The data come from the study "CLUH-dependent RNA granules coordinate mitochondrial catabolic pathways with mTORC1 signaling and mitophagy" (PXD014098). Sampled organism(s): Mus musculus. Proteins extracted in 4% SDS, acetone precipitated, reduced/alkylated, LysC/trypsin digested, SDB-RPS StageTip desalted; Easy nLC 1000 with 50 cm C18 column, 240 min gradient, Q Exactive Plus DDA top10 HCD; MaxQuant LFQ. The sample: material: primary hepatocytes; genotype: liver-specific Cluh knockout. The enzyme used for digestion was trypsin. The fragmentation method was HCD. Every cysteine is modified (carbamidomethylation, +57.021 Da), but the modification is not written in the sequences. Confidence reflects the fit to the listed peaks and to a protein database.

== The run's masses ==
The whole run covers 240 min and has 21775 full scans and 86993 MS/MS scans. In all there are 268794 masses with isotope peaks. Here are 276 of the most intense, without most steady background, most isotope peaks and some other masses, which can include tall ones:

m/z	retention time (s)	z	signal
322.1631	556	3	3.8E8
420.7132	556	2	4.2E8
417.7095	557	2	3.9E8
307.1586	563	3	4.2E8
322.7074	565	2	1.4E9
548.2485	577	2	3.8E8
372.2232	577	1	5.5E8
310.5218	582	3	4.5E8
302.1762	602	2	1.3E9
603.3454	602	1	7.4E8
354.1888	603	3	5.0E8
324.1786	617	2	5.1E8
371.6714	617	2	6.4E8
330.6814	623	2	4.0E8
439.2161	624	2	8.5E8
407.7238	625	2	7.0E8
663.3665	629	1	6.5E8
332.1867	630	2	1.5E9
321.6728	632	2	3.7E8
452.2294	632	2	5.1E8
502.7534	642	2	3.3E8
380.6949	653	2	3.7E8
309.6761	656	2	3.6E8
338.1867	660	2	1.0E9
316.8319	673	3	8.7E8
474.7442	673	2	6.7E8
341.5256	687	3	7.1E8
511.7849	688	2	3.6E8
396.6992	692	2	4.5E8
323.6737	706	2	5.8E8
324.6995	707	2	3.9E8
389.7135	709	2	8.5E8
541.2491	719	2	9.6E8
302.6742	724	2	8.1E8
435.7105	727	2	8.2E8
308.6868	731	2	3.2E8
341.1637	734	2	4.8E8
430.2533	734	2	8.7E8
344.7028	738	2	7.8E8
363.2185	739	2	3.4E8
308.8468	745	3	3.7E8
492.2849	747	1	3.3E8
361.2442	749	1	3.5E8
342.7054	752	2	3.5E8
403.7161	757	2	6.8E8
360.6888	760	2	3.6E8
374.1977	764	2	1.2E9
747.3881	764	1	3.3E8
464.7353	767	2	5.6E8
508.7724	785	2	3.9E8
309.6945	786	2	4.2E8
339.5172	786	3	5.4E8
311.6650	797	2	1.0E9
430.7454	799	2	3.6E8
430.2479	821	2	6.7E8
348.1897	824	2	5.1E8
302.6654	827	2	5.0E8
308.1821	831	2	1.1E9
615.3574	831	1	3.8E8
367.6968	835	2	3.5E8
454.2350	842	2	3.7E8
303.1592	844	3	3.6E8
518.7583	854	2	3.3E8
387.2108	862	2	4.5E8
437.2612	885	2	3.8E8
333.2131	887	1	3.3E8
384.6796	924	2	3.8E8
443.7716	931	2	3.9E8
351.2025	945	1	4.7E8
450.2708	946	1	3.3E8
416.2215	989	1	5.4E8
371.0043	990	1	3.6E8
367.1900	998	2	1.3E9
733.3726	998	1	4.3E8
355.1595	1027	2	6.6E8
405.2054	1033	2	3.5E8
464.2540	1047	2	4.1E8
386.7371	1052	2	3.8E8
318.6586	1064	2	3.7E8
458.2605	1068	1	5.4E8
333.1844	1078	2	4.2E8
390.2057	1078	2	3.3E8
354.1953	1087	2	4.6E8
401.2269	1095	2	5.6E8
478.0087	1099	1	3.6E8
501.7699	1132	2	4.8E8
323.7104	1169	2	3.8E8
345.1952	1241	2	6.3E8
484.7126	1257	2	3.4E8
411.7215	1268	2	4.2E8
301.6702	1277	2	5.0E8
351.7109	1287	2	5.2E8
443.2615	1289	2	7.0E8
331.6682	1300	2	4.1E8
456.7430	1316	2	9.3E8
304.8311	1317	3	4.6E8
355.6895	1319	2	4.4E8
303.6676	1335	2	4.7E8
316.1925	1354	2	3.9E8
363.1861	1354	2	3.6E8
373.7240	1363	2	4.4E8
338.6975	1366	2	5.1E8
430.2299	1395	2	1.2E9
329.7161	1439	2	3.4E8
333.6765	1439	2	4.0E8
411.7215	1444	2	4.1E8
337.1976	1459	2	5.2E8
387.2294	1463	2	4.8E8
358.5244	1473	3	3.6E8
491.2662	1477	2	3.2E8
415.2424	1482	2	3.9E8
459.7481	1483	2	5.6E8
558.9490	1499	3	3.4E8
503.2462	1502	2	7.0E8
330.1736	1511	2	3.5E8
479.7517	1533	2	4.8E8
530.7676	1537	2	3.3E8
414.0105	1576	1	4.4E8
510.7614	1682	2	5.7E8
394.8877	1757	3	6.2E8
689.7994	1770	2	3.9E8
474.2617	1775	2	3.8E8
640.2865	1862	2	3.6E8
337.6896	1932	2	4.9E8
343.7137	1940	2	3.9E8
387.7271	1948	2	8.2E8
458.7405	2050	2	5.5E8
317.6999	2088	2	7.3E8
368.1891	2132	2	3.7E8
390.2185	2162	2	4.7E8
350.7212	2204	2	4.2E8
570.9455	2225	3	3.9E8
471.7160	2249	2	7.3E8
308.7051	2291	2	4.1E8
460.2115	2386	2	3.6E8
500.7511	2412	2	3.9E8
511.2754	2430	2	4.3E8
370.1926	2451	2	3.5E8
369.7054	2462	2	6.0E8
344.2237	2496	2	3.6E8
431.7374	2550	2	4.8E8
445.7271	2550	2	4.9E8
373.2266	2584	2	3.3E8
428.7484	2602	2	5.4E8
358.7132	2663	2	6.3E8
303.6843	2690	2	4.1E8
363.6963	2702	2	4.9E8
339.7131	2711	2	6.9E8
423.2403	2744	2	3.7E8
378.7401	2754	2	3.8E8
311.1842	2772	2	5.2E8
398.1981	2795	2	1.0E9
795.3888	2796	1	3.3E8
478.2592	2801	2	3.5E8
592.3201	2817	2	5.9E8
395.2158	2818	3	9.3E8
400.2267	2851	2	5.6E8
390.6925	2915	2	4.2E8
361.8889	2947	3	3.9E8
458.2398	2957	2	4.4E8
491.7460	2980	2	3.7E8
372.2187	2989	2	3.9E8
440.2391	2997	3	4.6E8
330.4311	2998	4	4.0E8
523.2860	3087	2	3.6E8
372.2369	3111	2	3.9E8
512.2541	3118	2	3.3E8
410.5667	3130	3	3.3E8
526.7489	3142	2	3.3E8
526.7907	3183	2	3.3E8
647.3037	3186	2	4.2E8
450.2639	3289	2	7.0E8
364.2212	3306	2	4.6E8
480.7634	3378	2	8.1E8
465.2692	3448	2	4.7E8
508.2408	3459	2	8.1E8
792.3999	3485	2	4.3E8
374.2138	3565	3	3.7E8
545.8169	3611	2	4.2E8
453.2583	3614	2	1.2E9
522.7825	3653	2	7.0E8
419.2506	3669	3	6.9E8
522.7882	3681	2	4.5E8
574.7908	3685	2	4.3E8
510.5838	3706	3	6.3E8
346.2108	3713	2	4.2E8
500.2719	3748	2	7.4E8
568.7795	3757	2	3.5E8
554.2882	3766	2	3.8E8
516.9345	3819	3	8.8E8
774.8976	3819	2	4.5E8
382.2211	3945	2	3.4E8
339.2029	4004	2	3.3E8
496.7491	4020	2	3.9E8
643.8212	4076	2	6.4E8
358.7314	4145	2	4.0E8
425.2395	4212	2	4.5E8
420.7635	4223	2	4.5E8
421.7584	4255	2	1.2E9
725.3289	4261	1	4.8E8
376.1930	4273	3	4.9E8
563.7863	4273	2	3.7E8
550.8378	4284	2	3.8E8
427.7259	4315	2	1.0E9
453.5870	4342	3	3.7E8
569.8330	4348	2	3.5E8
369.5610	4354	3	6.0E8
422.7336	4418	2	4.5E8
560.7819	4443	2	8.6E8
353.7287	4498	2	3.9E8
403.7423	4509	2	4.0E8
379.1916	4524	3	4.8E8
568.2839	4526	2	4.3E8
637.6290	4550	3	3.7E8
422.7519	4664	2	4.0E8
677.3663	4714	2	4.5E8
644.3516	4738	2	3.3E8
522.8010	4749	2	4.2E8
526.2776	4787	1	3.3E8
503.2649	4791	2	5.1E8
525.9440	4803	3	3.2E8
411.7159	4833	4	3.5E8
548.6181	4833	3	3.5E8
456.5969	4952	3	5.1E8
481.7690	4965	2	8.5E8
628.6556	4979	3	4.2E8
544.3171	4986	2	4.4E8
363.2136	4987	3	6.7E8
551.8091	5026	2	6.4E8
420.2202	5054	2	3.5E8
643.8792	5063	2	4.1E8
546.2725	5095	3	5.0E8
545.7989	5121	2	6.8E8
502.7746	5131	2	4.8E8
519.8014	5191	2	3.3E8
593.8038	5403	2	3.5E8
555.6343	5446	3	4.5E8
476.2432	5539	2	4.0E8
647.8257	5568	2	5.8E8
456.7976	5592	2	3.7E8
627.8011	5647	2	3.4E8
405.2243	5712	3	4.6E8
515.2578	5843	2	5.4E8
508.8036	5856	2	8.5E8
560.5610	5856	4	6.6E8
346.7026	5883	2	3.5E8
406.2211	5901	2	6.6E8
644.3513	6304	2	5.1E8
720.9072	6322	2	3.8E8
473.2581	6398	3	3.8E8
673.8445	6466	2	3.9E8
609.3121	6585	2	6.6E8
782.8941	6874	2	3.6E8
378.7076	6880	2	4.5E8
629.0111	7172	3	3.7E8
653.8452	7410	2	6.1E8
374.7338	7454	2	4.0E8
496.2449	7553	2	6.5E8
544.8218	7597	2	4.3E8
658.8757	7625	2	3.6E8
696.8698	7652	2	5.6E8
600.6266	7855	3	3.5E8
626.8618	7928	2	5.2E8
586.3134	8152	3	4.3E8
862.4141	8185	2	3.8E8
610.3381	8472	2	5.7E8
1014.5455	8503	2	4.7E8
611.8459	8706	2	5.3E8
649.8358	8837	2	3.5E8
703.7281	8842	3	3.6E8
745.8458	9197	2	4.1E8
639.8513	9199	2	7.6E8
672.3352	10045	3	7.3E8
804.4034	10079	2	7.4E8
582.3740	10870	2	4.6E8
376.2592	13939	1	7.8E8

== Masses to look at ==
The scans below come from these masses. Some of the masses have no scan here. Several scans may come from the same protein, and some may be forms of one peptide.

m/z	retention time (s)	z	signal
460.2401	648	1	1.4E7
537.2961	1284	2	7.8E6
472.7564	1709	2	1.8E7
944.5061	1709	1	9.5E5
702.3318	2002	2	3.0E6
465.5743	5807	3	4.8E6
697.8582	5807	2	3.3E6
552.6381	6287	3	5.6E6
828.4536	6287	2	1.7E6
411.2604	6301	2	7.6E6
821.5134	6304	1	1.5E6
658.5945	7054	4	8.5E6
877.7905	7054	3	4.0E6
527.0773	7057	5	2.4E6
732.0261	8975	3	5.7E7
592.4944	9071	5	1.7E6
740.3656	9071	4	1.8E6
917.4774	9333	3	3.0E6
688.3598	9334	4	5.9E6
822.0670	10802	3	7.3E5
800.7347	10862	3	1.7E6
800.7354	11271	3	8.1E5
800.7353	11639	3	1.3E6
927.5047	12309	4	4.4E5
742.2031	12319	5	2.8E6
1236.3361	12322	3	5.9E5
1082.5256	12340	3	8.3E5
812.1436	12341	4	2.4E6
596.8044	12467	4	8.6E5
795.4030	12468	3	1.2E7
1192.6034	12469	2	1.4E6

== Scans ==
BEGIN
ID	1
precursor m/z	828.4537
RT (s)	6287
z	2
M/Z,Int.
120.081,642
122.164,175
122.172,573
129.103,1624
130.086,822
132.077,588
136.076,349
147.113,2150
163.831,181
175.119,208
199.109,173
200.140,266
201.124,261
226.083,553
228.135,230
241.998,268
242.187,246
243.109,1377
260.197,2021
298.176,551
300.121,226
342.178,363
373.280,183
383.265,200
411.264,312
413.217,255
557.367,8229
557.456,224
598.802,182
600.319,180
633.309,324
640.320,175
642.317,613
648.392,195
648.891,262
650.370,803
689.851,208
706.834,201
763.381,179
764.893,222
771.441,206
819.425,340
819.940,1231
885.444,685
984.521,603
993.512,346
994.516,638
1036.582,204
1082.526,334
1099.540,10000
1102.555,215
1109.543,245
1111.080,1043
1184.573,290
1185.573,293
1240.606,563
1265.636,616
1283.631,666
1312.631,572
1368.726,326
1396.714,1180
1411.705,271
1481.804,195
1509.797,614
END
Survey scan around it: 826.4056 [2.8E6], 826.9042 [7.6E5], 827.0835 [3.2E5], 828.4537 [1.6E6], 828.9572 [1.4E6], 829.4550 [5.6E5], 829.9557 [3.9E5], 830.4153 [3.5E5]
Proposed sequence: NLESRGVEVDPSLIK - 0.99
Ions assigned: y1-H2O 129.103, y1-NH3 130.086, y1 147.113, a2 200.140, SL internal 201.124, b2 228.135, y2-H2O 242.187, y2 260.197, PSL internal 298.176, DPS internal 300.121, y3 373.280, PSLI internal 411.264, y5 557.367, b11(2+) 598.802, b5 600.319, b12-H2O(2+) 633.309, b12(2+) 642.317, y12(2+) 650.370, b13-H2O(2+) 689.851, y14(2+) 771.441, parent-NH3(2+) 819.940, b8 885.444, b9 984.521, b10-NH3 1082.526, b10 1099.540, b12 1283.631, a13 1368.726, b13 1396.714, a14 1481.804, b14 1509.797

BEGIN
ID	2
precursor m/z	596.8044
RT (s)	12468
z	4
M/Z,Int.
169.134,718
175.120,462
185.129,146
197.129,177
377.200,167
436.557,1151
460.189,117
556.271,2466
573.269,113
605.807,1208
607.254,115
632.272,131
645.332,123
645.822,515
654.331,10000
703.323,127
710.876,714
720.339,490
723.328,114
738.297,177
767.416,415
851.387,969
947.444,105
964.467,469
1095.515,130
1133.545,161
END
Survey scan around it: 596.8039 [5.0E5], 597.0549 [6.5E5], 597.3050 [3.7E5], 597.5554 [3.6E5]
Proposed sequence: LAMQEFMILPVGASSFREAMR - 0.99
Ions assigned: PV-CO internal 169.134, y1 175.120, b2 185.129, PV internal 197.129, y3 377.200, y12(3+) 436.557, AMQE internal 460.189, y10(2+) 556.271, b5 573.269, y11(2+) 605.807, y12-H2O(2+) 645.332, y12-NH3(2+) 645.822, y12(2+) 654.331, y13(2+) 710.876, b6 720.339, y14(2+) 767.416, b7 851.387, b8-NH3 947.444, b8 964.467

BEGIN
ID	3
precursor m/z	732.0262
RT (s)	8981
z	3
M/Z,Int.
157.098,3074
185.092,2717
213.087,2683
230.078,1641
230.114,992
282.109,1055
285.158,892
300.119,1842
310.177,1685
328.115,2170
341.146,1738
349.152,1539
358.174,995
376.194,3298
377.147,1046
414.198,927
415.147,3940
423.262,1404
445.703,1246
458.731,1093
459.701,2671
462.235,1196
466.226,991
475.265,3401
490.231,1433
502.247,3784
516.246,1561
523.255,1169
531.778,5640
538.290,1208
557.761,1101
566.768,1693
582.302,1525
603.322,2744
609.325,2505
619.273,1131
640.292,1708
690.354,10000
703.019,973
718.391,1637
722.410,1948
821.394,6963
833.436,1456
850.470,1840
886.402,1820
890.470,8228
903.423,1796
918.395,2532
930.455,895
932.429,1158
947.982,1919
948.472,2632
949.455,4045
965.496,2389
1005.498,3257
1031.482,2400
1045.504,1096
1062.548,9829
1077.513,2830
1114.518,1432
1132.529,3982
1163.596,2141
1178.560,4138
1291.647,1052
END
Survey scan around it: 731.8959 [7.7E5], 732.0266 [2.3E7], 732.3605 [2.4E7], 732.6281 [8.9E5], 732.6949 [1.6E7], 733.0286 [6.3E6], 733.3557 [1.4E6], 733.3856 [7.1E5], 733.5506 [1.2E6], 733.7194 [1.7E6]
Proposed sequence: SPDDPSRYITPDQLADLYK - 0.99
Ions assigned: a2 157.098, b2 185.092, PD internal 213.087, b3-H2O 282.109, b3 300.119, y2 310.177, PDD internal 328.115, PDQ internal 341.146, b4 415.147, y3 423.262, b8(2+) 459.701, b9(2+) 516.246, y9(2+) 531.778, y4 538.290, b10-H2O(2+) 557.761, b10(2+) 566.768, y10(2+) 582.302, y5 609.325, PDQLAD internal 640.292, y18(3+) 703.019, PSRYIT internal 718.391, y6 722.410, y7-NH3 833.436, y7 850.470, y15(2+) 890.470, b8 918.395, y16(2+) 947.982, y8-NH3 948.472, y8 965.496, y17(2+) 1005.498, b9 1031.482, y9 1062.548, b10-H2O 1114.518, b10 1132.529, y10 1163.596

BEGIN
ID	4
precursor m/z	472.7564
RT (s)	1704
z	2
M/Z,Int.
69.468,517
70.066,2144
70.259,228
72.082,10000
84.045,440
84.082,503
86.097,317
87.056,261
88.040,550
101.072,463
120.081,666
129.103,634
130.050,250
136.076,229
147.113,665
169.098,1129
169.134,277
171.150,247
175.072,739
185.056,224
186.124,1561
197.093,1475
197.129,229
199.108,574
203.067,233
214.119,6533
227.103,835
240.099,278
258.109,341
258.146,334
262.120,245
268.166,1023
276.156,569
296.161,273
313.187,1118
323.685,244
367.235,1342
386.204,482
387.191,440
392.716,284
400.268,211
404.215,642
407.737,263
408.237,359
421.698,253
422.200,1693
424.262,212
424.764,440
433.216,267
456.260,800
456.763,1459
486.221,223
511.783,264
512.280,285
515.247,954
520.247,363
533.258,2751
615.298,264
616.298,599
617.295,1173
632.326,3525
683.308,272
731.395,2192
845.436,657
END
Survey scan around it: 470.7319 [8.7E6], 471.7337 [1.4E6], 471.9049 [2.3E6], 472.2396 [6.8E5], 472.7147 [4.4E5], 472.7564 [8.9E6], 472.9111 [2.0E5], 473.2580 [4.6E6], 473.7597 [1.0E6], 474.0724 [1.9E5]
Proposed sequence: VNVVEQEK - 0.99
Ions assigned: Imm-V 72.082, Imm-E-H2O 84.045, Imm-K-NH3 84.082, Imm-N 87.056, Imm-Q 101.072, y1-H2O 129.103, y1 147.113, a2 186.124, b2-NH3 197.093, b2 214.119, EQ-H2O internal 240.099, EQ internal 258.109, y2-H2O 258.146, y2 276.156, b3-NH3 296.161, b3 313.187, y3-H2O 386.204, y3-NH3 387.191, y3 404.215, VEQE internal 486.221, y4-H2O 515.247, y4 533.258, y5-NH3 615.298, y5 632.326, y6 731.395, y7 845.436

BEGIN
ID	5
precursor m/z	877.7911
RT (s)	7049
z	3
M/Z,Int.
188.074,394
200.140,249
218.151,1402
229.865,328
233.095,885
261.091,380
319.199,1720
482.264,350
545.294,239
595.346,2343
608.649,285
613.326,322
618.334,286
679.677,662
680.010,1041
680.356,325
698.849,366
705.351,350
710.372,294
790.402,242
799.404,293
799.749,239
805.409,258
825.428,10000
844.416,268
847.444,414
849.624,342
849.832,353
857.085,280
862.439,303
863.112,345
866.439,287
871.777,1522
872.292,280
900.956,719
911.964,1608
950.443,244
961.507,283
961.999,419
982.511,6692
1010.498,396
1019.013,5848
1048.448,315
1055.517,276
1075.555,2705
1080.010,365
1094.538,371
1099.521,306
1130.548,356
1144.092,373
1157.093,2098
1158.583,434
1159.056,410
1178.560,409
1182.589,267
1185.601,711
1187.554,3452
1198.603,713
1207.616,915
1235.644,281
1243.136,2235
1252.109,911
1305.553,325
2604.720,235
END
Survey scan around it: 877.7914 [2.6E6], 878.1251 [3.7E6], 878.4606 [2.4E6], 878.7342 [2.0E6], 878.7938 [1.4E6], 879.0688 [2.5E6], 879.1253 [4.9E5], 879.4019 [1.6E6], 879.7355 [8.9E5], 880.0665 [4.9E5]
Proposed sequence: IHAREIFDSRGNPTVEVDLYTAK - 0.99
Ions assigned: y2-H2O 200.140, y2 218.151, y3 319.199, y4 482.264, y5 595.346, b10(2+) 613.326, y11(2+) 618.334, b12(2+) 698.849, y6 710.372, y15(2+) 825.428, b15(2+) 847.444, parent-H2O(3+) 871.777, b16(2+) 911.964, b17(2+) 961.507, b8 982.511, b18-NH3(2+) 1010.498, b18(2+) 1019.013, b19(2+) 1075.555, b20(2+) 1157.093, y21-NH3(2+) 1182.589, b21-H2O(2+) 1198.603, b21(2+) 1207.616, y11 1235.644, b22(2+) 1243.136

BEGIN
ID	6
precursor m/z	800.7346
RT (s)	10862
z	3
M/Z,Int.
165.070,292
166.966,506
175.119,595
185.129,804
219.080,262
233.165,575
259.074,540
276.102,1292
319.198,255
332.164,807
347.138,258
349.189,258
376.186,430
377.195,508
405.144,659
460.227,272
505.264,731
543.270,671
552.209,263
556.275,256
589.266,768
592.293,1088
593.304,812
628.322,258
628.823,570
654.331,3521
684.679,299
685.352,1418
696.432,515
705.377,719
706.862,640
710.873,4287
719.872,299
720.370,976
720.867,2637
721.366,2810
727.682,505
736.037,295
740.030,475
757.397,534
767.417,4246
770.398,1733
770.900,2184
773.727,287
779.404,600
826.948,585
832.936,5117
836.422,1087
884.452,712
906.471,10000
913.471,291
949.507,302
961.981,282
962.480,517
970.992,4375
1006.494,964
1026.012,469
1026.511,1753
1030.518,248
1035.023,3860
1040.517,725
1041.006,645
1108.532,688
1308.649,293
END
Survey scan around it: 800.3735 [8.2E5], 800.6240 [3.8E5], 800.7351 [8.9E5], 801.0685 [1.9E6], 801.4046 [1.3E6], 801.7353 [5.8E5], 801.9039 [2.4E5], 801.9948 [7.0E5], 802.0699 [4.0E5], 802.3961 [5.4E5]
Compared with scan 2, this peptide measures about 15.99 Da heavier. Recurring here: scan 2's b2, y1, y3, y10(2+), y12(2+), y13(2+) and y14(2+). Moved by the same mass: that scan's b5 to 589.266.
Proposed sequence: LAM(+15.99)QEFMILPVGASSFREAMR - 0.99
Ions assigned: y1 175.119, b2 185.129, AM(+15.99) internal 219.080, M(+15.99)Q internal 276.102, b3 332.164, AM(+15.99)Q internal 347.138, y3 377.195, M(+15.99)QE internal 405.144, b4 460.227, y10(2+) 556.275, b5 589.266, y12(2+) 654.331, y13(2+) 710.873, y14(2+) 767.417, parent-CH4SO(3+) 779.404, y15(2+) 832.936, y16(2+) 906.471, y17-H2O(2+) 961.981, y17-NH3(2+) 962.480, y17(2+) 970.992, y18-H2O(2+) 1026.012, y18-NH3(2+) 1026.511, y18(2+) 1035.023, y19(2+) 1108.532

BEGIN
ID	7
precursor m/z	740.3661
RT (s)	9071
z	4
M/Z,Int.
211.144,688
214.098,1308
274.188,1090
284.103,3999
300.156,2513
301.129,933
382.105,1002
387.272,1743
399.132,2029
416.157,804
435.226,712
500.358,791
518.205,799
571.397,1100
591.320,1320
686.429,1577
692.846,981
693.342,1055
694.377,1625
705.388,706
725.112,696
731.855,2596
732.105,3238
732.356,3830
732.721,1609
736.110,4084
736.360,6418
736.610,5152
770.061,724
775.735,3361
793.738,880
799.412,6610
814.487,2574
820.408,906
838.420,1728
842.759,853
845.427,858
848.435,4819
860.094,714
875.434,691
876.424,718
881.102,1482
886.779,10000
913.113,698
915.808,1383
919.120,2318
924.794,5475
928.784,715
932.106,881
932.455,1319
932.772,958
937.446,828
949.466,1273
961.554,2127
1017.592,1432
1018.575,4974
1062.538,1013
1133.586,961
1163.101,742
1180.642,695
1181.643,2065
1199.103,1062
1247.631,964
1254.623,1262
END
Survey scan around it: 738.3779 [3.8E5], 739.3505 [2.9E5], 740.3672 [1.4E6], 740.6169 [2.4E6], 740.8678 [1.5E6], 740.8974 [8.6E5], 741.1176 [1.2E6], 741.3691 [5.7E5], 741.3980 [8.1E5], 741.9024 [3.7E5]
Proposed sequence: WNDFAEDSLRVIQHNALEDRSISDK - 0.99
Ions assigned: b2-NH3 284.103, b2 301.129, b3-NH3 399.132, b3 416.157, y12(2+) 692.846, y12(2+) isotope 693.342, y18(3+) 694.377, y6 705.388, y19(3+) 732.721, parent-NH3(4+) 736.110, parent-NH3(4+) isotope 736.360, parent-NH3(4+) 2nd isotope 736.610, y20(3+) 775.735, y21(3+) 799.412, y7 820.408, y22(3+) 848.435, y23(3+) 886.779, y24(3+) 924.794, y8 949.466, y9 1062.538, y10 1133.586, y20(2+) 1163.101, y11 1247.631

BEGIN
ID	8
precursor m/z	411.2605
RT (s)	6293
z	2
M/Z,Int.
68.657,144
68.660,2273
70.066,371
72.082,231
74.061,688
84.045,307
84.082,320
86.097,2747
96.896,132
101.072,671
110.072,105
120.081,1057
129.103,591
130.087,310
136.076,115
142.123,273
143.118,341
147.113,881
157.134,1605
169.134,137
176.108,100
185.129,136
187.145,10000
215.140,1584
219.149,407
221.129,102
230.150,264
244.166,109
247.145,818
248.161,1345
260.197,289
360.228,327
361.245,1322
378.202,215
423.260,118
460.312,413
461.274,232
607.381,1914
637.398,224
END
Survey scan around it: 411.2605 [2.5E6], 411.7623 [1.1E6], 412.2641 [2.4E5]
Proposed sequence: TIFVLTK - 0.85
Ions assigned: Imm-V 72.082, a1 74.061, Imm-K-NH3 84.082, Imm-L/I 86.097, Imm-F 120.081, y1-H2O 129.103, y1-NH3 130.087, y1 147.113, a2 187.145, b2 215.140, FV-CO internal 219.149, y2-H2O 230.150, FV internal 247.145, y2 248.161, IFV internal 360.228, y3 361.245, y4 460.312, b4 461.274, y5 607.381

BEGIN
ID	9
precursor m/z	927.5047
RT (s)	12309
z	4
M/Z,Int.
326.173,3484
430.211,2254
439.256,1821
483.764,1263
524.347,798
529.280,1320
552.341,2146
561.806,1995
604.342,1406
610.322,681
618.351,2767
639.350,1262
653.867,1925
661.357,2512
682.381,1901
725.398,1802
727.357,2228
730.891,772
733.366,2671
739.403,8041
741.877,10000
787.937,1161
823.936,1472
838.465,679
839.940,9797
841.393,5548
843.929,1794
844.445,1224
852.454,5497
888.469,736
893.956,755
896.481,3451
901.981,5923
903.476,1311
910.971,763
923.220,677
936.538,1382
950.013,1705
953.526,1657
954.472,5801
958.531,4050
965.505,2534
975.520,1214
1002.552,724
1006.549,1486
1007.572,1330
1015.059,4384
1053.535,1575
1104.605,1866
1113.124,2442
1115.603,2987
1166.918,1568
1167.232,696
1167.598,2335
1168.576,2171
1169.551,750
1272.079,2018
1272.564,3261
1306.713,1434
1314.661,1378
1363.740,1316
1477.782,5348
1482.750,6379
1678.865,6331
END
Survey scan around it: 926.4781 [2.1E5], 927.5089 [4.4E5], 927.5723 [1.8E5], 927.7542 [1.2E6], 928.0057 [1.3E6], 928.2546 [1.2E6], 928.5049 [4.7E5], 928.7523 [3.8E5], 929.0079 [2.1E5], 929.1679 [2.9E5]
Proposed sequence: GVPLYRHIADLAGNPEVILPVPAFNVINGGSHAGNK - 0.99
Ions assigned: PEV internal 326.173, PAFN internal 430.211, PEVI internal 439.256, PAFNV internal 529.280, PEVIL internal 552.341, b10(2+) 561.806, b11(2+) 618.351, b18(3+) 639.350, b12(2+) 653.867, b13(2+) 682.381, y8 727.357, b14-NH3(2+) 730.891, y15-NH3(2+) 733.366, b14(2+) 739.403, y15(2+) 741.877, b15(2+) 787.937, y17(2+) 839.940, y9 841.393, b16-NH3(2+) 843.929, b16(2+) 852.454, y18(2+) 896.481, b17(2+) 901.981, b8 936.538, b18-NH3(2+) 950.013, y10 954.472, b18(2+) 958.531, y20(2+) 1002.552, b19-NH3(2+) 1006.549, b9 1007.572, b19(2+) 1015.059, y11 1053.535, b10-H2O 1104.605, b21(2+) 1113.124, y22(2+) 1115.603, y12 1167.598, b12 1306.713, y13 1314.661, b13 1363.740, b14 1477.782, y15 1482.750, y17 1678.865

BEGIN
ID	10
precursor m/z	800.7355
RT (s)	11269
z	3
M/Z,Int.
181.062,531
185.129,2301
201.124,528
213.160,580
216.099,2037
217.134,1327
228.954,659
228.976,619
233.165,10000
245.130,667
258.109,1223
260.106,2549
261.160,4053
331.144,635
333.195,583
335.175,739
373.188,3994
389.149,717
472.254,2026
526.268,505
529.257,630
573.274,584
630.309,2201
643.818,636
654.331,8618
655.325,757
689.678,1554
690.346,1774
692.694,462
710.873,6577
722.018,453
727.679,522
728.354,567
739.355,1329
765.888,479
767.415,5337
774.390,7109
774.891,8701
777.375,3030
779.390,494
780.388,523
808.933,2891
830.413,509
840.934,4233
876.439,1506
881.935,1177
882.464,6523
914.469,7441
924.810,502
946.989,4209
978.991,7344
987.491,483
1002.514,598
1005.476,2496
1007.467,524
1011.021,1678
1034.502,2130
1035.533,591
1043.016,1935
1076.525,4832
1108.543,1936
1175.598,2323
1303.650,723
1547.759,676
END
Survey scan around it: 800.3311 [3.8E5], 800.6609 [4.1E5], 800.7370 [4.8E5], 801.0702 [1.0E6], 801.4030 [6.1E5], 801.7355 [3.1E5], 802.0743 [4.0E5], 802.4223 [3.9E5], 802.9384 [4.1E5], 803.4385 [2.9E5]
Same precursor as scan 6, but 7 min later. A modification may sit on another residue here, which would move the fragments between the two sites. Recurring here: that scan's b2, y12(2+), y13(2+), y14(2+) and y19(2+).
Proposed sequence: LAMQEFM(+15.99)ILPVGASSFREAMR - 0.90
Ions assigned: b2 185.129, GAS internal 216.099, AMQ internal 331.144, MQE internal 389.149, b5 573.274, y12(2+) 654.331, y13(2+) 710.873, y14(2+) 767.415, y15-CH4SO(2+) 808.933, y15(2+) 840.934, y16-CH4SO(2+) 882.464, y16(2+) 914.469, y17-CH4SO(2+) 946.989, y17(2+) 978.991, y18-CH4SO(2+) 1011.021, y18-NH3(2+) 1034.502, y18(2+) 1043.016, b9-NH3 1076.525, y19(2+) 1108.543

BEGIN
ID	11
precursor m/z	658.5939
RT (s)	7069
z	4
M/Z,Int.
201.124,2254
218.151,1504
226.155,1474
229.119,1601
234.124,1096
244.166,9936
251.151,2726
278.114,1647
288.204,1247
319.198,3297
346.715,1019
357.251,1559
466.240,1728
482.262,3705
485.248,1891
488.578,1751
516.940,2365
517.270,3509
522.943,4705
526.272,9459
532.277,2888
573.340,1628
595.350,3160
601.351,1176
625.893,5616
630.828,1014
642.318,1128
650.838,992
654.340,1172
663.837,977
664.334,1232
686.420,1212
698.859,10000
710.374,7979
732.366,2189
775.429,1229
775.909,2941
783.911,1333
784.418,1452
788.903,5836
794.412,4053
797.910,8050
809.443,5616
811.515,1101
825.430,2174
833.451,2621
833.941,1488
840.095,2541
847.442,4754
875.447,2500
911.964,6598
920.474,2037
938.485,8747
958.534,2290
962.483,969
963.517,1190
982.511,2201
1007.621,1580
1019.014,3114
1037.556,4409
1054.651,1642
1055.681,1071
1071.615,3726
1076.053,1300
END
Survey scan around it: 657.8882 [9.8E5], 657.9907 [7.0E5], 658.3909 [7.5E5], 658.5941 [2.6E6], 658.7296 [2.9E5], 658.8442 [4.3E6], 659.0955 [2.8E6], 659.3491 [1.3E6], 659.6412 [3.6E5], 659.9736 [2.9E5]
Same neutral mass as scan 5, in a different charge state and at about the same time. The peaks in common include that scan's b16(2+), b18(2+), y2, y3, y4, y5, y6 and y15(2+).
Proposed sequence: IHAREIFDSRGNPTVEVDLYTAK - 0.99
Ions assigned: y2-NH3 201.124, y2 218.151, VE internal 229.119, b2 251.151, y3 319.198, b12(3+) 466.240, y4 482.262, b9-H2O(2+) 526.272, b14(3+) 532.277, y5 595.350, parent-NH3(4+) 654.340, b12(2+) 698.859, y6 710.374, b14-H2O(2+) 788.903, y21(3+) 794.412, b14(2+) 797.910, y7 809.443, y15(2+) 825.430, y22(3+) 840.095, b15(2+) 847.442, b16(2+) 911.964, y8-H2O 920.474, y8 938.485, b8 982.511, b18(2+) 1019.014, y9 1037.556

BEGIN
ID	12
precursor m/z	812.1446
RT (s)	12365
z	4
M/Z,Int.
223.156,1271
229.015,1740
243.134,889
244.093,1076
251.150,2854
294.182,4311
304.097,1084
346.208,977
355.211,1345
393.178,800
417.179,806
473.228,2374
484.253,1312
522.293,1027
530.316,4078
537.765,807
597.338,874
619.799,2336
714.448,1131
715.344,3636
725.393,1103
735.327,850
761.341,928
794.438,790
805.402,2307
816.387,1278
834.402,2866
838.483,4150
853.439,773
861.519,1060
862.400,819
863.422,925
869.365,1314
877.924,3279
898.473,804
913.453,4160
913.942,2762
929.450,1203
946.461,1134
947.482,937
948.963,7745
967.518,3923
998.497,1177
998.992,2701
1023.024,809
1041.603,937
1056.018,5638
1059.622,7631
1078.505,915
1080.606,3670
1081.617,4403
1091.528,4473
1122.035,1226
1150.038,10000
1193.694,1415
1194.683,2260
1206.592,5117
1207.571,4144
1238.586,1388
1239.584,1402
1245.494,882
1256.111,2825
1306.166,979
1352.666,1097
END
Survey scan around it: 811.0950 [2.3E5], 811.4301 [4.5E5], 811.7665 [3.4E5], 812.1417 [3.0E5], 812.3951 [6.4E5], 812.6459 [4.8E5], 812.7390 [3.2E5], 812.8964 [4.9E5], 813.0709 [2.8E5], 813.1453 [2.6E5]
Proposed sequence: AGYTDQVVIGMDVAASEFYRSGKYDLDFK - 0.90
Ions assigned: y2 294.182, GMD internal 304.097, b4 393.178, IGMD internal 417.179, y8-H2O(2+) 484.253, y4 522.293, b7 735.327, b8-H2O 816.387, b8 834.402, y14(2+) 877.924, y15(2+) 913.453, b26(3+) 946.461, b9 947.482, y16(2+) 948.963, y17(2+) 998.497, y17(2+) isotope 998.992, y18(2+) 1056.018, b20-H2O(2+) 1078.505, b21-H2O(2+) 1122.035, y20(2+) 1150.038, y21(2+) 1206.592, y22(2+) 1256.111
Further peaks fit a co-eluting peptide: HLTYAEFTQFLLEIQLEHAK (3+), giving b2 251.150, y3 355.211, y5 597.338, b6 715.344, y6 725.393, y7 838.483, y8 967.518, y9 1080.606, y10 1193.694, b10 1238.586

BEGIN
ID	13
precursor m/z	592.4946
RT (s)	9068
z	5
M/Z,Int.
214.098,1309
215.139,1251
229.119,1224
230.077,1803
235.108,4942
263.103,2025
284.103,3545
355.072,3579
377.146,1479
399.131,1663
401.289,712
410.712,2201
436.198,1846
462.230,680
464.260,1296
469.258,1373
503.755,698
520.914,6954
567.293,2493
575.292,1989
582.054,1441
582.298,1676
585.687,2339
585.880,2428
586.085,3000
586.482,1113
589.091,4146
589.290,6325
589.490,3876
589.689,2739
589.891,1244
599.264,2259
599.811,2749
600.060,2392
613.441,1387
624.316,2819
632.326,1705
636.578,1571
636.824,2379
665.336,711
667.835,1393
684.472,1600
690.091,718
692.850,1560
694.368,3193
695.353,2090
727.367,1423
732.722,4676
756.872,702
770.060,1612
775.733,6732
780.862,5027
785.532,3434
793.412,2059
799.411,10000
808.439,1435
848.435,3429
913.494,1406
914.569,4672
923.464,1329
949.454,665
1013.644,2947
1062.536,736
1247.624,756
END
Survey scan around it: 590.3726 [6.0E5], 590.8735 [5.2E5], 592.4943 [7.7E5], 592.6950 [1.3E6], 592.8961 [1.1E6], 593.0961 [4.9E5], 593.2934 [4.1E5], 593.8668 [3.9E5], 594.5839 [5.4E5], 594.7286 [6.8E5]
Same neutral mass as scan 7, at another charge and at about the same time. The peaks in common include scan 7's y9, y11, y12(2+), y18(3+), y19(3+), y20(3+), y21(3+) and y22(3+).
Proposed sequence: WNDFAEDSLRVIQHNALEDRSISDK - 0.99
Ions assigned: b2-NH3 284.103, NDF internal 377.146, b3-NH3 399.131, y7(2+) 410.712, y12(3+) 462.230, y10(2+) 567.293, parent-NH3(5+) 589.091, parent-NH3(5+) isotope 589.290, parent-NH3(5+) 2nd isotope 589.490, parent-NH3(5+) 3rd isotope 589.689, y11(2+) 624.316, y12(2+) 692.850, y18(3+) 694.368, y19(3+) 732.722, y13(2+) 756.872, y20(3+) 775.733, y21(3+) 799.411, y22(3+) 848.435, y8 949.454, y9 1062.536, y11 1247.624

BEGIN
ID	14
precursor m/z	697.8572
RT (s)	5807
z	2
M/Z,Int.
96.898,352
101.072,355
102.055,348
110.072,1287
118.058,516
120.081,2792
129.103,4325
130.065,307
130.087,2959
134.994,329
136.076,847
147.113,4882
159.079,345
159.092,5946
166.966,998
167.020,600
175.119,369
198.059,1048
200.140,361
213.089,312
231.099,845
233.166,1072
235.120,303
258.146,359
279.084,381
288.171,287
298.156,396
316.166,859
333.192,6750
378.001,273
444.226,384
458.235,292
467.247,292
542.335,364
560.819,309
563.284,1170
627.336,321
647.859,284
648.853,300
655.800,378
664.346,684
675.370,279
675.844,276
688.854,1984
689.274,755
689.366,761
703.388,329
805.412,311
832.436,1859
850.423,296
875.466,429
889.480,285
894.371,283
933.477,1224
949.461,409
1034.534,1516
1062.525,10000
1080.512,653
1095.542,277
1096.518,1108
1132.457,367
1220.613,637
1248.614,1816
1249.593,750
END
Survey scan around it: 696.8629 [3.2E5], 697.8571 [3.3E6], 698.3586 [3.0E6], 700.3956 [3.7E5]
Proposed sequence: ATRFNLETEWK - 0.99
Ions assigned: Imm-E 102.055, Imm-F 120.081, y1-H2O 129.103, y1-NH3 130.087, y1 147.113, Imm-W 159.092, ET-H2O internal 213.089, ET internal 231.099, y2-NH3 316.166, y2 333.192, y3-H2O 444.226, b8-H2O(2+) 458.235, b8(2+) 467.247, y4 563.284, parent-H2O(2+) 688.854, b6 703.388, y6 805.412, b7 832.436, b8 933.477, a9 1034.534, b9 1062.525, a10 1220.613, b10 1248.614

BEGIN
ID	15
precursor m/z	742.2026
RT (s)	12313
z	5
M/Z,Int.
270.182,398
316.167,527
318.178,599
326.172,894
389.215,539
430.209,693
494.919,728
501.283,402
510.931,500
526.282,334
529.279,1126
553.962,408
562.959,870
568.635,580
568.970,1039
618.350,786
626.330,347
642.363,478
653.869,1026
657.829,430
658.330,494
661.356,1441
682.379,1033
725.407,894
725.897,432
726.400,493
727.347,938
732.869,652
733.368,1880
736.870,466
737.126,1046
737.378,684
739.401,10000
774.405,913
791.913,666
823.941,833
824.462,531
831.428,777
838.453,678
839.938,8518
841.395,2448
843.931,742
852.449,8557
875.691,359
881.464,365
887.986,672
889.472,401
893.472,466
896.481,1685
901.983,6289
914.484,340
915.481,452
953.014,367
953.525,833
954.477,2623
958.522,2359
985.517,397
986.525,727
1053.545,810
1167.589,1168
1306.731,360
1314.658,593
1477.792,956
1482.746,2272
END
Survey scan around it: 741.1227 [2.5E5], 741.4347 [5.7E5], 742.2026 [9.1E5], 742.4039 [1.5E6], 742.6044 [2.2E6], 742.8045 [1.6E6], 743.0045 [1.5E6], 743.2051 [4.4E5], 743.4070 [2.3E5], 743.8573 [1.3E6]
The same neutral mass as scan 9, at another charge and at about the same time. The peaks in common include that scan's y9, y10, y11, y12, y13, y15, y17(2+) and y18(2+).
Proposed sequence: GVPLYRHIADLAGNPEVILPVPAFNVINGGSHAGNK - 0.99
Ions assigned: PAF internal 316.167, y3 318.178, PEV internal 326.172, y4 389.215, PAFN internal 430.209, y15(3+) 494.919, PAFNV internal 529.279, b16(3+) 568.635, b16(3+) isotope 568.970, b11(2+) 618.350, PVPAFN internal 626.330, PAFNVI internal 642.363, b12(2+) 653.869, y13(2+) 657.829, y13(2+) isotope 658.330, b13(2+) 682.379, y8 727.347, y15-H2O(2+) 732.869, y15-NH3(2+) 733.368, b14(2+) 739.401, y17-NH3(2+) 831.428, y17(2+) 839.938, y9 841.395, b16-NH3(2+) 843.931, b16(2+) 852.449, b17-NH3(2+) 893.472, y18(2+) 896.481, b17(2+) 901.983, y19(2+) 953.014, y10 954.477, b18(2+) 958.522, y11 1053.545, y12 1167.589, b12 1306.731, y13 1314.658, b14 1477.792, y15 1482.746

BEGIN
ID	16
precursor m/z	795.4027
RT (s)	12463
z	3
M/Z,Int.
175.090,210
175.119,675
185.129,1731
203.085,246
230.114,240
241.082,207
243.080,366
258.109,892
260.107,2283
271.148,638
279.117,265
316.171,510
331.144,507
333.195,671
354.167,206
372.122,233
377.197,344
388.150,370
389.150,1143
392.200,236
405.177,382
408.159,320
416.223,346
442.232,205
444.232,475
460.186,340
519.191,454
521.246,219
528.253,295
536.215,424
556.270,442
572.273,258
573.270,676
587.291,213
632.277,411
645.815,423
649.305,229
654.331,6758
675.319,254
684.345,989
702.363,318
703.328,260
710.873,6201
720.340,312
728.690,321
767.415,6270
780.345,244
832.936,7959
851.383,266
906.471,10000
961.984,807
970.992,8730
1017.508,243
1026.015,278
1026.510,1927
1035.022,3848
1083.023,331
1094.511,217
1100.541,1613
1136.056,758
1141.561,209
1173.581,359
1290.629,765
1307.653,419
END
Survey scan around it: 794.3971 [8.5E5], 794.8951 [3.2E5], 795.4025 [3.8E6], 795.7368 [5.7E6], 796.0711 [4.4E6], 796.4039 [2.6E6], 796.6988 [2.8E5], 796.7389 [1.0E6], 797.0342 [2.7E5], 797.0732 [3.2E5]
Same neutral mass as scan 2, at another charge and at about the same time. The peaks in common include scan 2's b6, b7, y1, y3, y10(2+), y12(2+), y13(2+) and y14(2+).
Proposed sequence: LAMQEFMILPVGASSFREAMR - 0.99
Ions assigned: AM-CO internal 175.090, y1 175.119, b2 185.129, AM internal 203.085, QE-CO internal 230.114, QE internal 258.109, MQ internal 260.107, FM internal 279.117, b3 316.171, AMQ internal 331.144, y3 377.197, MQE internal 389.150, FMI internal 392.200, QEF internal 405.177, EFM internal 408.159, b4 444.232, AMQE internal 460.186, EFMI internal 521.246, MQEF internal 536.215, y10(2+) 556.270, b5 573.270, y12-NH3(2+) 645.815, y12(2+) 654.331, y13-NH3(2+) 702.363, y13(2+) 710.873, b6 720.340, y14(2+) 767.415, y15(2+) 832.936, b7 851.383, y16(2+) 906.471, y17-H2O(2+) 961.984, y17(2+) 970.992, y18-H2O(2+) 1026.015, y18-NH3(2+) 1026.510, y18(2+) 1035.022, y10-NH3 1094.511, y19(2+) 1100.541, y20(2+) 1136.056, y12-NH3 1290.629, y12 1307.653

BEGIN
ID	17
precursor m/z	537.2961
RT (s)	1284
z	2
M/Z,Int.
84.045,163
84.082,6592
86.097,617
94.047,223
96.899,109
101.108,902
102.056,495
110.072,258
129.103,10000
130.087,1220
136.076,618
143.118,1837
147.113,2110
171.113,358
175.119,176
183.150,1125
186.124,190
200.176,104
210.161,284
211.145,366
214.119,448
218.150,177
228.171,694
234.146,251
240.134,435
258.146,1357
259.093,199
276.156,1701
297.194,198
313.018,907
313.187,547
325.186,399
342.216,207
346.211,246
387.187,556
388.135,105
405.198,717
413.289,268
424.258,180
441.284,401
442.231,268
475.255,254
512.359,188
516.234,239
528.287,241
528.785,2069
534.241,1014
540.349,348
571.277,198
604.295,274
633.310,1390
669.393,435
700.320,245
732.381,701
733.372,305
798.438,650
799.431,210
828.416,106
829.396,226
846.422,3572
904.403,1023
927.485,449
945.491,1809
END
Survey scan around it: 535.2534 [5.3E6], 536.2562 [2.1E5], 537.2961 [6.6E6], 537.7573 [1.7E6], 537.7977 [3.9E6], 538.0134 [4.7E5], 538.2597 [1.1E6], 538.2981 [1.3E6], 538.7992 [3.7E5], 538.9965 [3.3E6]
Proposed sequence: KVNVVEQ(+0.98)EK - 0.99
Ions assigned: Imm-E-H2O 84.045, Imm-K-NH3 84.082, a1 101.108, Imm-E 102.056, y1-H2O 129.103, y1-NH3 130.087, y1 147.113, VN-CO internal 186.124, a2 200.176, b2-H2O 210.161, b2-NH3 211.145, VN internal 214.119, b2 228.171, y2-H2O 258.146, EQ(+0.98) internal 259.093, y2 276.156, VNV internal 313.187, b3-NH3 325.186, b3 342.216, y3-H2O 387.187, EQ(+0.98)E internal 388.135, y3 405.198, a4 413.289, b4-NH3 424.258, b4 441.284, NVVE internal 442.231, a5 512.359, y4-H2O 516.234, parent-H2O(2+) 528.287, parent-NH3(2+) 528.785, y4 534.241, b5 540.349, y5 633.310, b6 669.393, y6 732.381, b7 798.438, y7-H2O 828.416, y7-NH3 829.396, y7 846.422, b8 927.485, y8 945.491

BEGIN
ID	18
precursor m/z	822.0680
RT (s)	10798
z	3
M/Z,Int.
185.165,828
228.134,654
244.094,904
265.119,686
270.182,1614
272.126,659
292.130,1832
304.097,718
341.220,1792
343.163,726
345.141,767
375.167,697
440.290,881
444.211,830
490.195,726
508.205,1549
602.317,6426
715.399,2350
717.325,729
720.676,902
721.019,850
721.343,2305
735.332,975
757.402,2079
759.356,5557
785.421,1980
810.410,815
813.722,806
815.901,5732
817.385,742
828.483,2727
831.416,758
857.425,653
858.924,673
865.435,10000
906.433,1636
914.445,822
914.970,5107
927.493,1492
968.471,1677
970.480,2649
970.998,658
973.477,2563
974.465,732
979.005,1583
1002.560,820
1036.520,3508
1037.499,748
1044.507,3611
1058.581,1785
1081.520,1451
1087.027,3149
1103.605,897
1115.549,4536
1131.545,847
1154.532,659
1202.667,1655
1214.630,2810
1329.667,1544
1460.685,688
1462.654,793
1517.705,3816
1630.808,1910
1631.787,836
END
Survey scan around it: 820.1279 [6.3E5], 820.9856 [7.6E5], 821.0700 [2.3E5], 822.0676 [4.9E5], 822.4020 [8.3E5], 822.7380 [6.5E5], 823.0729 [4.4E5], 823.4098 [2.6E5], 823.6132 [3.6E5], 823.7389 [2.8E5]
Compared with scan 12, this peptide measures about 781.37 Da lighter. Shared peaks include that scan's b7. Shifted by that mass, divided by the ion's charge: that scan's y20(2+) to 759.356 (y14(2+) here), y21(2+) to 815.901 (y15(2+) here), y22(2+) to 865.435 (y16(2+) here).
Proposed sequence: AGYTDQVVIGMDVAASEFYRSGK - 0.99
Ions assigned: QV internal 228.134, DQ internal 244.094, YT internal 265.119, VIG internal 270.182, b3 292.130, GMD internal 304.097, DQV internal 343.163, TDQ internal 345.141, b4-H2O 375.167, QVVI internal 440.290, TDQV internal 444.211, b5-H2O 490.195, b5 508.205, b7-H2O 717.325, b7 735.332, y6 757.402, y14(2+) 759.356, y15(2+) 815.901, b8-NH3 817.385, y16(2+) 865.435, y17(2+) 914.970, y18-NH3(2+) 970.480, y8 973.477, y18(2+) 979.005, y19(2+) 1036.520, y9 1044.507, y20(2+) 1087.027, y10 1115.549, y11 1214.630, y12 1329.667, y13 1460.685, y14 1517.705, y15 1630.808

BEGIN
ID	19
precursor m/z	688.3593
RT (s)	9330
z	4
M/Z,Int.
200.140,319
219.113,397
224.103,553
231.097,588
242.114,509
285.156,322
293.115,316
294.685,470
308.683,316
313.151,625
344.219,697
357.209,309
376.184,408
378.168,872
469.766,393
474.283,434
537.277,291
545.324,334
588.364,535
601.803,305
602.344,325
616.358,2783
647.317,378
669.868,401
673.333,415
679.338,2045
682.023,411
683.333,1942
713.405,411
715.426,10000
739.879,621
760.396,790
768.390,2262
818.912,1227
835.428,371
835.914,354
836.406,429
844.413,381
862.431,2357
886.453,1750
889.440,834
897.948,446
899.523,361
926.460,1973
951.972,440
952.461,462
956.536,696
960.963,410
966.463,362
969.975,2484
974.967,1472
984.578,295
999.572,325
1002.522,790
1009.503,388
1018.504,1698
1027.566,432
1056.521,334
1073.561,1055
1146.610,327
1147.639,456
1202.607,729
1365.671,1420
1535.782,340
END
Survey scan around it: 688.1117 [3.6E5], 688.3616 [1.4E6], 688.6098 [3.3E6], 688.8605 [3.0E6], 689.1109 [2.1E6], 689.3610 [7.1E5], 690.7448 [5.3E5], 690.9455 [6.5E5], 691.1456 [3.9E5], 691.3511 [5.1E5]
Proposed sequence: GLFRAAVPSGASTGIYEALELRDNDK - 0.99
Ions assigned: PSG-H2O internal 224.103, PSG internal 242.114, YE internal 293.115, b6(2+) 308.683, PSGA internal 313.151, y3 376.184, b10-H2O(2+) 469.766, b4 474.283, b5 545.324, a6 588.364, y10(2+) 601.803, b6 616.358, y5 647.317, y19(3+) 679.338, y11(2+) 683.333, b7 715.426, y12(2+) 739.879, y6 760.396, y13(2+) 768.390, y14(2+) 818.912, y15(2+) 862.431, y7 889.440, y16(2+) 897.948, y17(2+) 926.460, b10 956.536, y18-H2O(2+) 960.963, y18(2+) 969.975, a11 999.572, y8 1002.522, y19-H2O(2+) 1009.503, y19(2+) 1018.504, b11 1027.566, y9 1073.561, y10 1202.607, y11 1365.671, y13 1535.782

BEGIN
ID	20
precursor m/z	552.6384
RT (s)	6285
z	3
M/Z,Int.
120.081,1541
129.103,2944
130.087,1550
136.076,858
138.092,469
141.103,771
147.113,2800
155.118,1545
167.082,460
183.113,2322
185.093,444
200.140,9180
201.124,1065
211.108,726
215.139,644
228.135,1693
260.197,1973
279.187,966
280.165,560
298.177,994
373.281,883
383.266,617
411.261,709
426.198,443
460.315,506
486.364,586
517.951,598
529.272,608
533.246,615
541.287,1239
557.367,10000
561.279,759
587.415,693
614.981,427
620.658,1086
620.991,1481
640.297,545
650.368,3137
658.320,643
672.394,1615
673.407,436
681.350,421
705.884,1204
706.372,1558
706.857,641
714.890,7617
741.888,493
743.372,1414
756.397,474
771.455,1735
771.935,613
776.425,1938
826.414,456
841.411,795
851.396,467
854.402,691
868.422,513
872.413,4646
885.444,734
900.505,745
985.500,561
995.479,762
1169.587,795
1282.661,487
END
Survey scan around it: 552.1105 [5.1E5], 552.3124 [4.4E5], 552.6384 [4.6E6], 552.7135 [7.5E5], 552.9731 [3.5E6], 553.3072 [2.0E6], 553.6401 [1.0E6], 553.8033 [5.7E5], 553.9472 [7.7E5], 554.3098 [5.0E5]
The same neutral mass as scan 1, at another charge and at about the same time. Shared peaks include that scan's b2, b8, y1, y2, y3, y5 and y12(2+).
Proposed sequence: NLESRGVEVDPSLIK - 0.99
Ions assigned: y1-H2O 129.103, y1-NH3 130.087, y1 147.113, PS-H2O internal 167.082, SL-H2O internal 183.113, PS internal 185.093, a2 200.140, SL internal 201.124, b2-NH3 211.108, b2 228.135, y2 260.197, y5(2+) 279.187, PSL-H2O internal 280.165, PSL internal 298.177, y3 373.281, PSLI internal 411.261, b4-H2O 426.198, y4 460.315, y5 557.367, y12(2+) 650.368, y6 672.394, y13-H2O(2+) 705.884, y13-NH3(2+) 706.372, y13(2+) 714.890, b7 756.397, y7 771.455, b8-NH3 868.422, b8 885.444, y8 900.505

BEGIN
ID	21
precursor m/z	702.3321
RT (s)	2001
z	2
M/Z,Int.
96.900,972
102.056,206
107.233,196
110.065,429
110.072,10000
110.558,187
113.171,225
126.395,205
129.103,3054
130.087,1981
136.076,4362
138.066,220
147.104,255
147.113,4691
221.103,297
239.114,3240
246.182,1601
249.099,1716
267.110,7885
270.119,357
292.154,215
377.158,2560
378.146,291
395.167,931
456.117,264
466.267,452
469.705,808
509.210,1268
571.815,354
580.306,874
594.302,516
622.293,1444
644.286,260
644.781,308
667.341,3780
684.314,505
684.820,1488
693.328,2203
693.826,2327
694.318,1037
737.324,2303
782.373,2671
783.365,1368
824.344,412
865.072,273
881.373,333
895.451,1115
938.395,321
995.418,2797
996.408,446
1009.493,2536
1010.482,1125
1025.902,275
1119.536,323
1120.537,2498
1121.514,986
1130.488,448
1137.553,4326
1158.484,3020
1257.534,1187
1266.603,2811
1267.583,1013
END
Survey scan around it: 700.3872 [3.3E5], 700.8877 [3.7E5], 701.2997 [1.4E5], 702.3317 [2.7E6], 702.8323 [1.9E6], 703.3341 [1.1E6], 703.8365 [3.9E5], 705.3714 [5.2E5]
Proposed sequence: HNADALSDR(+0.98)FEK - 0.40
Ions assigned: Imm-E 102.056, Imm-H 110.072, y1-H2O 129.103, y1-NH3 130.087, y1 147.113, b5 509.210, y4 580.306, a6 594.302, b6 622.293, parent-H2O(2+) 693.328, parent-NH3(2+) 693.826, y6 782.373, b8 824.344, y7 895.451, b11 1257.534, y11 1266.603

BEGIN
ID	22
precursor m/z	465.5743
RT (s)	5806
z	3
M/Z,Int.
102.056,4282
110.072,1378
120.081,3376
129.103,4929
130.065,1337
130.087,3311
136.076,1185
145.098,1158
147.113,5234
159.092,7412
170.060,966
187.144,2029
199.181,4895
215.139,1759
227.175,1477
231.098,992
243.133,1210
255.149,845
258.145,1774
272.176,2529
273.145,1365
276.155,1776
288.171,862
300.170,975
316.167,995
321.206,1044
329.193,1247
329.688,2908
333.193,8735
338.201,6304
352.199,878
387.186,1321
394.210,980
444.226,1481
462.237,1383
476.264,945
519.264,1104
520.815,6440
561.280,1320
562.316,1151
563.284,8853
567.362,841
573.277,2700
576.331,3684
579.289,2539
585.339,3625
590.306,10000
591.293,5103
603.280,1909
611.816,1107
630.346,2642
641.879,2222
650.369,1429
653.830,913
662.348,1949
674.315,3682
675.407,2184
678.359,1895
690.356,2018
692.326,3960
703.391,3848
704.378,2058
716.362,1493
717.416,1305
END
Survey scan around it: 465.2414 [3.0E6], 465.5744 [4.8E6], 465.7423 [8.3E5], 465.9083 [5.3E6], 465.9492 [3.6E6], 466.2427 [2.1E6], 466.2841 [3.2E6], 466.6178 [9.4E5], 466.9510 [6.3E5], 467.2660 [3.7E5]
Same neutral mass as scan 14, at another charge and at about the same time. The peaks in common include scan 14's b6, y1, y2 and y4.
Proposed sequence: ATRFNLETEWK - 0.99
Ions assigned: Imm-E 102.056, Imm-F 120.081, y1-H2O 129.103, y1-NH3 130.087, a2 145.098, y1 147.113, Imm-W 159.092, LE-CO internal 215.139, ET internal 231.098, LE internal 243.133, y2-NH3 316.167, b3 329.193, y2 333.193, b6(2+) 352.199, y3-H2O 444.226, y3 462.237, b4 476.264, y4 563.284, b5-NH3 573.277, b5 590.306, y9(2+) 611.816, y10-NH3(2+) 653.830, y5-H2O 674.315, y5 692.326, b6 703.391

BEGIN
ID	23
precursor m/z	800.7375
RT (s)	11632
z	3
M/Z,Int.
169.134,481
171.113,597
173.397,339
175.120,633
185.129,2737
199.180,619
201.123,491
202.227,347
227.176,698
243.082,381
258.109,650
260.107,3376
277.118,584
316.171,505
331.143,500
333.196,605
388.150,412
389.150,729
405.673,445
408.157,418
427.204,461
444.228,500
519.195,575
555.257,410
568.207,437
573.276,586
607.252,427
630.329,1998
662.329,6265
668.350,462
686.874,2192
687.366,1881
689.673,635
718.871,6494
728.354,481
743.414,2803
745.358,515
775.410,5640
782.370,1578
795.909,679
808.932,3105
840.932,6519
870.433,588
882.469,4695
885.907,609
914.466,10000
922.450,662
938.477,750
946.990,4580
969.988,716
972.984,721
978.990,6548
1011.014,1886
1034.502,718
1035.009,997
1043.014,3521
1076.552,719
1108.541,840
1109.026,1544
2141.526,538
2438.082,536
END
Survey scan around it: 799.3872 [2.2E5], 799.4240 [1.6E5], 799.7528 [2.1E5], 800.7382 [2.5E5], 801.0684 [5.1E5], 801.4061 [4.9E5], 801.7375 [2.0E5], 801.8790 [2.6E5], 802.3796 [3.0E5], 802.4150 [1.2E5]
Same precursor as scan 10, but 6 min later. A modification may sit on another residue here, which would move the fragments between the two sites. Shared peaks include that scan's b2, b5, y15(2+), y16(2+), y17(2+), y18(2+) and y19(2+).
Proposed sequence: LAMQEFMILPVGASSFREAM(+15.99)R - 0.90
Ions assigned: y1 175.120, b2 185.129, IL-CO internal 199.180, IL internal 227.176, QE internal 258.109, MQ internal 260.107, EF internal 277.118, b3 316.171, AMQ internal 331.143, MQE internal 389.150, EFM internal 408.157, b4-NH3 427.204, b4 444.228, b5-H2O 555.257, b5 573.276, y12-CH4SO(2+) 630.329, y12(2+) 662.329, y13-CH4SO(2+) 686.874, y13(2+) 718.871, y14-CH4SO(2+) 743.414, y14(2+) 775.410, y15-CH4SO(2+) 808.932, y15(2+) 840.932, y16-CH4SO(2+) 882.469, y16(2+) 914.466, y17-CH4SO(2+) 946.990, y17-H2O(2+) 969.988, y17(2+) 978.990, y18-CH4SO(2+) 1011.014, y18-NH3(2+) 1034.502, y18-NH3(2+) isotope 1035.009, y18(2+) 1043.014, y19(2+) 1108.541

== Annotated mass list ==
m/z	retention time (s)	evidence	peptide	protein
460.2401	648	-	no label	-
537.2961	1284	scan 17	KVNVVEQ(+0.98)EK	Eno1
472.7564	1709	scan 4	VNVVEQEK	Eno1
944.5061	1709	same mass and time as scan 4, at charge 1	VNVVEQEK	Eno1
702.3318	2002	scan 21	HNADALSDR(+0.98)FEK (only a guess)	Aff4, if the peptide is right
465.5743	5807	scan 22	ATRFNLETEWK	Opa1
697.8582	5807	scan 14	ATRFNLETEWK	Opa1
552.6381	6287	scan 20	NLESRGVEVDPSLIK	Opa1
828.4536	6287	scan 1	NLESRGVEVDPSLIK	Opa1
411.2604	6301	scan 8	TIFVLTK	Opa1 (or a close relative)
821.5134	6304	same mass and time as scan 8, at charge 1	TIFVLTK	Opa1 (or a close relative)
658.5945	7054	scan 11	IHAREIFDSRGNPTVEVDLYTAK	Eno1
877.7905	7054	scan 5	IHAREIFDSRGNPTVEVDLYTAK	Eno1
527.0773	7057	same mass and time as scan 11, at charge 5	IHAREIFDSRGNPTVEVDLYTAK	Eno1
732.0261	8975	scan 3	SPDDPSRYITPDQLADLYK	Eno1
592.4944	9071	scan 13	WNDFAEDSLRVIQHNALEDRSISDK	Opa1
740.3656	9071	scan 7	WNDFAEDSLRVIQHNALEDRSISDK	Opa1
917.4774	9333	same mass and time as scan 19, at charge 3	GLFRAAVPSGASTGIYEALELRDNDK	Eno1
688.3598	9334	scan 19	GLFRAAVPSGASTGIYEALELRDNDK	Eno1
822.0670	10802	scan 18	AGYTDQVVIGMDVAASEFYRSGK	Eno1
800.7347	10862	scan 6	LAM(+15.99)QEFMILPVGASSFREAMR	Eno1
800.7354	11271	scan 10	LAMQEFM(+15.99)ILPVGASSFREAMR	Eno1
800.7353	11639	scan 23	LAMQEFMILPVGASSFREAM(+15.99)R	Eno1
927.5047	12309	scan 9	GVPLYRHIADLAGNPEVILPVPAFNVINGGSHAGNK	Eno1
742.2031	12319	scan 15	GVPLYRHIADLAGNPEVILPVPAFNVINGGSHAGNK	Eno1
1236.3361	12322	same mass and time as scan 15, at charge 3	GVPLYRHIADLAGNPEVILPVPAFNVINGGSHAGNK	Eno1
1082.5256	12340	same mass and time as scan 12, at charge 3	AGYTDQVVIGMDVAASEFYRSGKYDLDFK	Eno1
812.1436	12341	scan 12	AGYTDQVVIGMDVAASEFYRSGKYDLDFK	Eno1
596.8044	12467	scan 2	LAMQEFMILPVGASSFREAMR	Eno1
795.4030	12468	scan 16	LAMQEFMILPVGASSFREAMR	Eno1
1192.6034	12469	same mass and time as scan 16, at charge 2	LAMQEFMILPVGASSFREAMR	Eno1

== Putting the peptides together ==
- Scans 1, 7, 8, 13, 14, 20 and 22: 4 peptides of Dynamin-like GTPase OPA1, mitochondrial (Opa1, P58281). These scans cover residues 462-468, 569-579, 714-738 and 820-834 of its 960 residues. 1 of the peptides could also come from a close relative.
- Scans 2, 3, 4, 5, 6, 9, 10, 11, 12, 15, 16, 17, 18, 19 and 23: 9 peptides of Alpha-enolase (Eno1, P17182). These scans cover residues 6-54, 81-89, 127-183 and 234-281 of its 434 residues.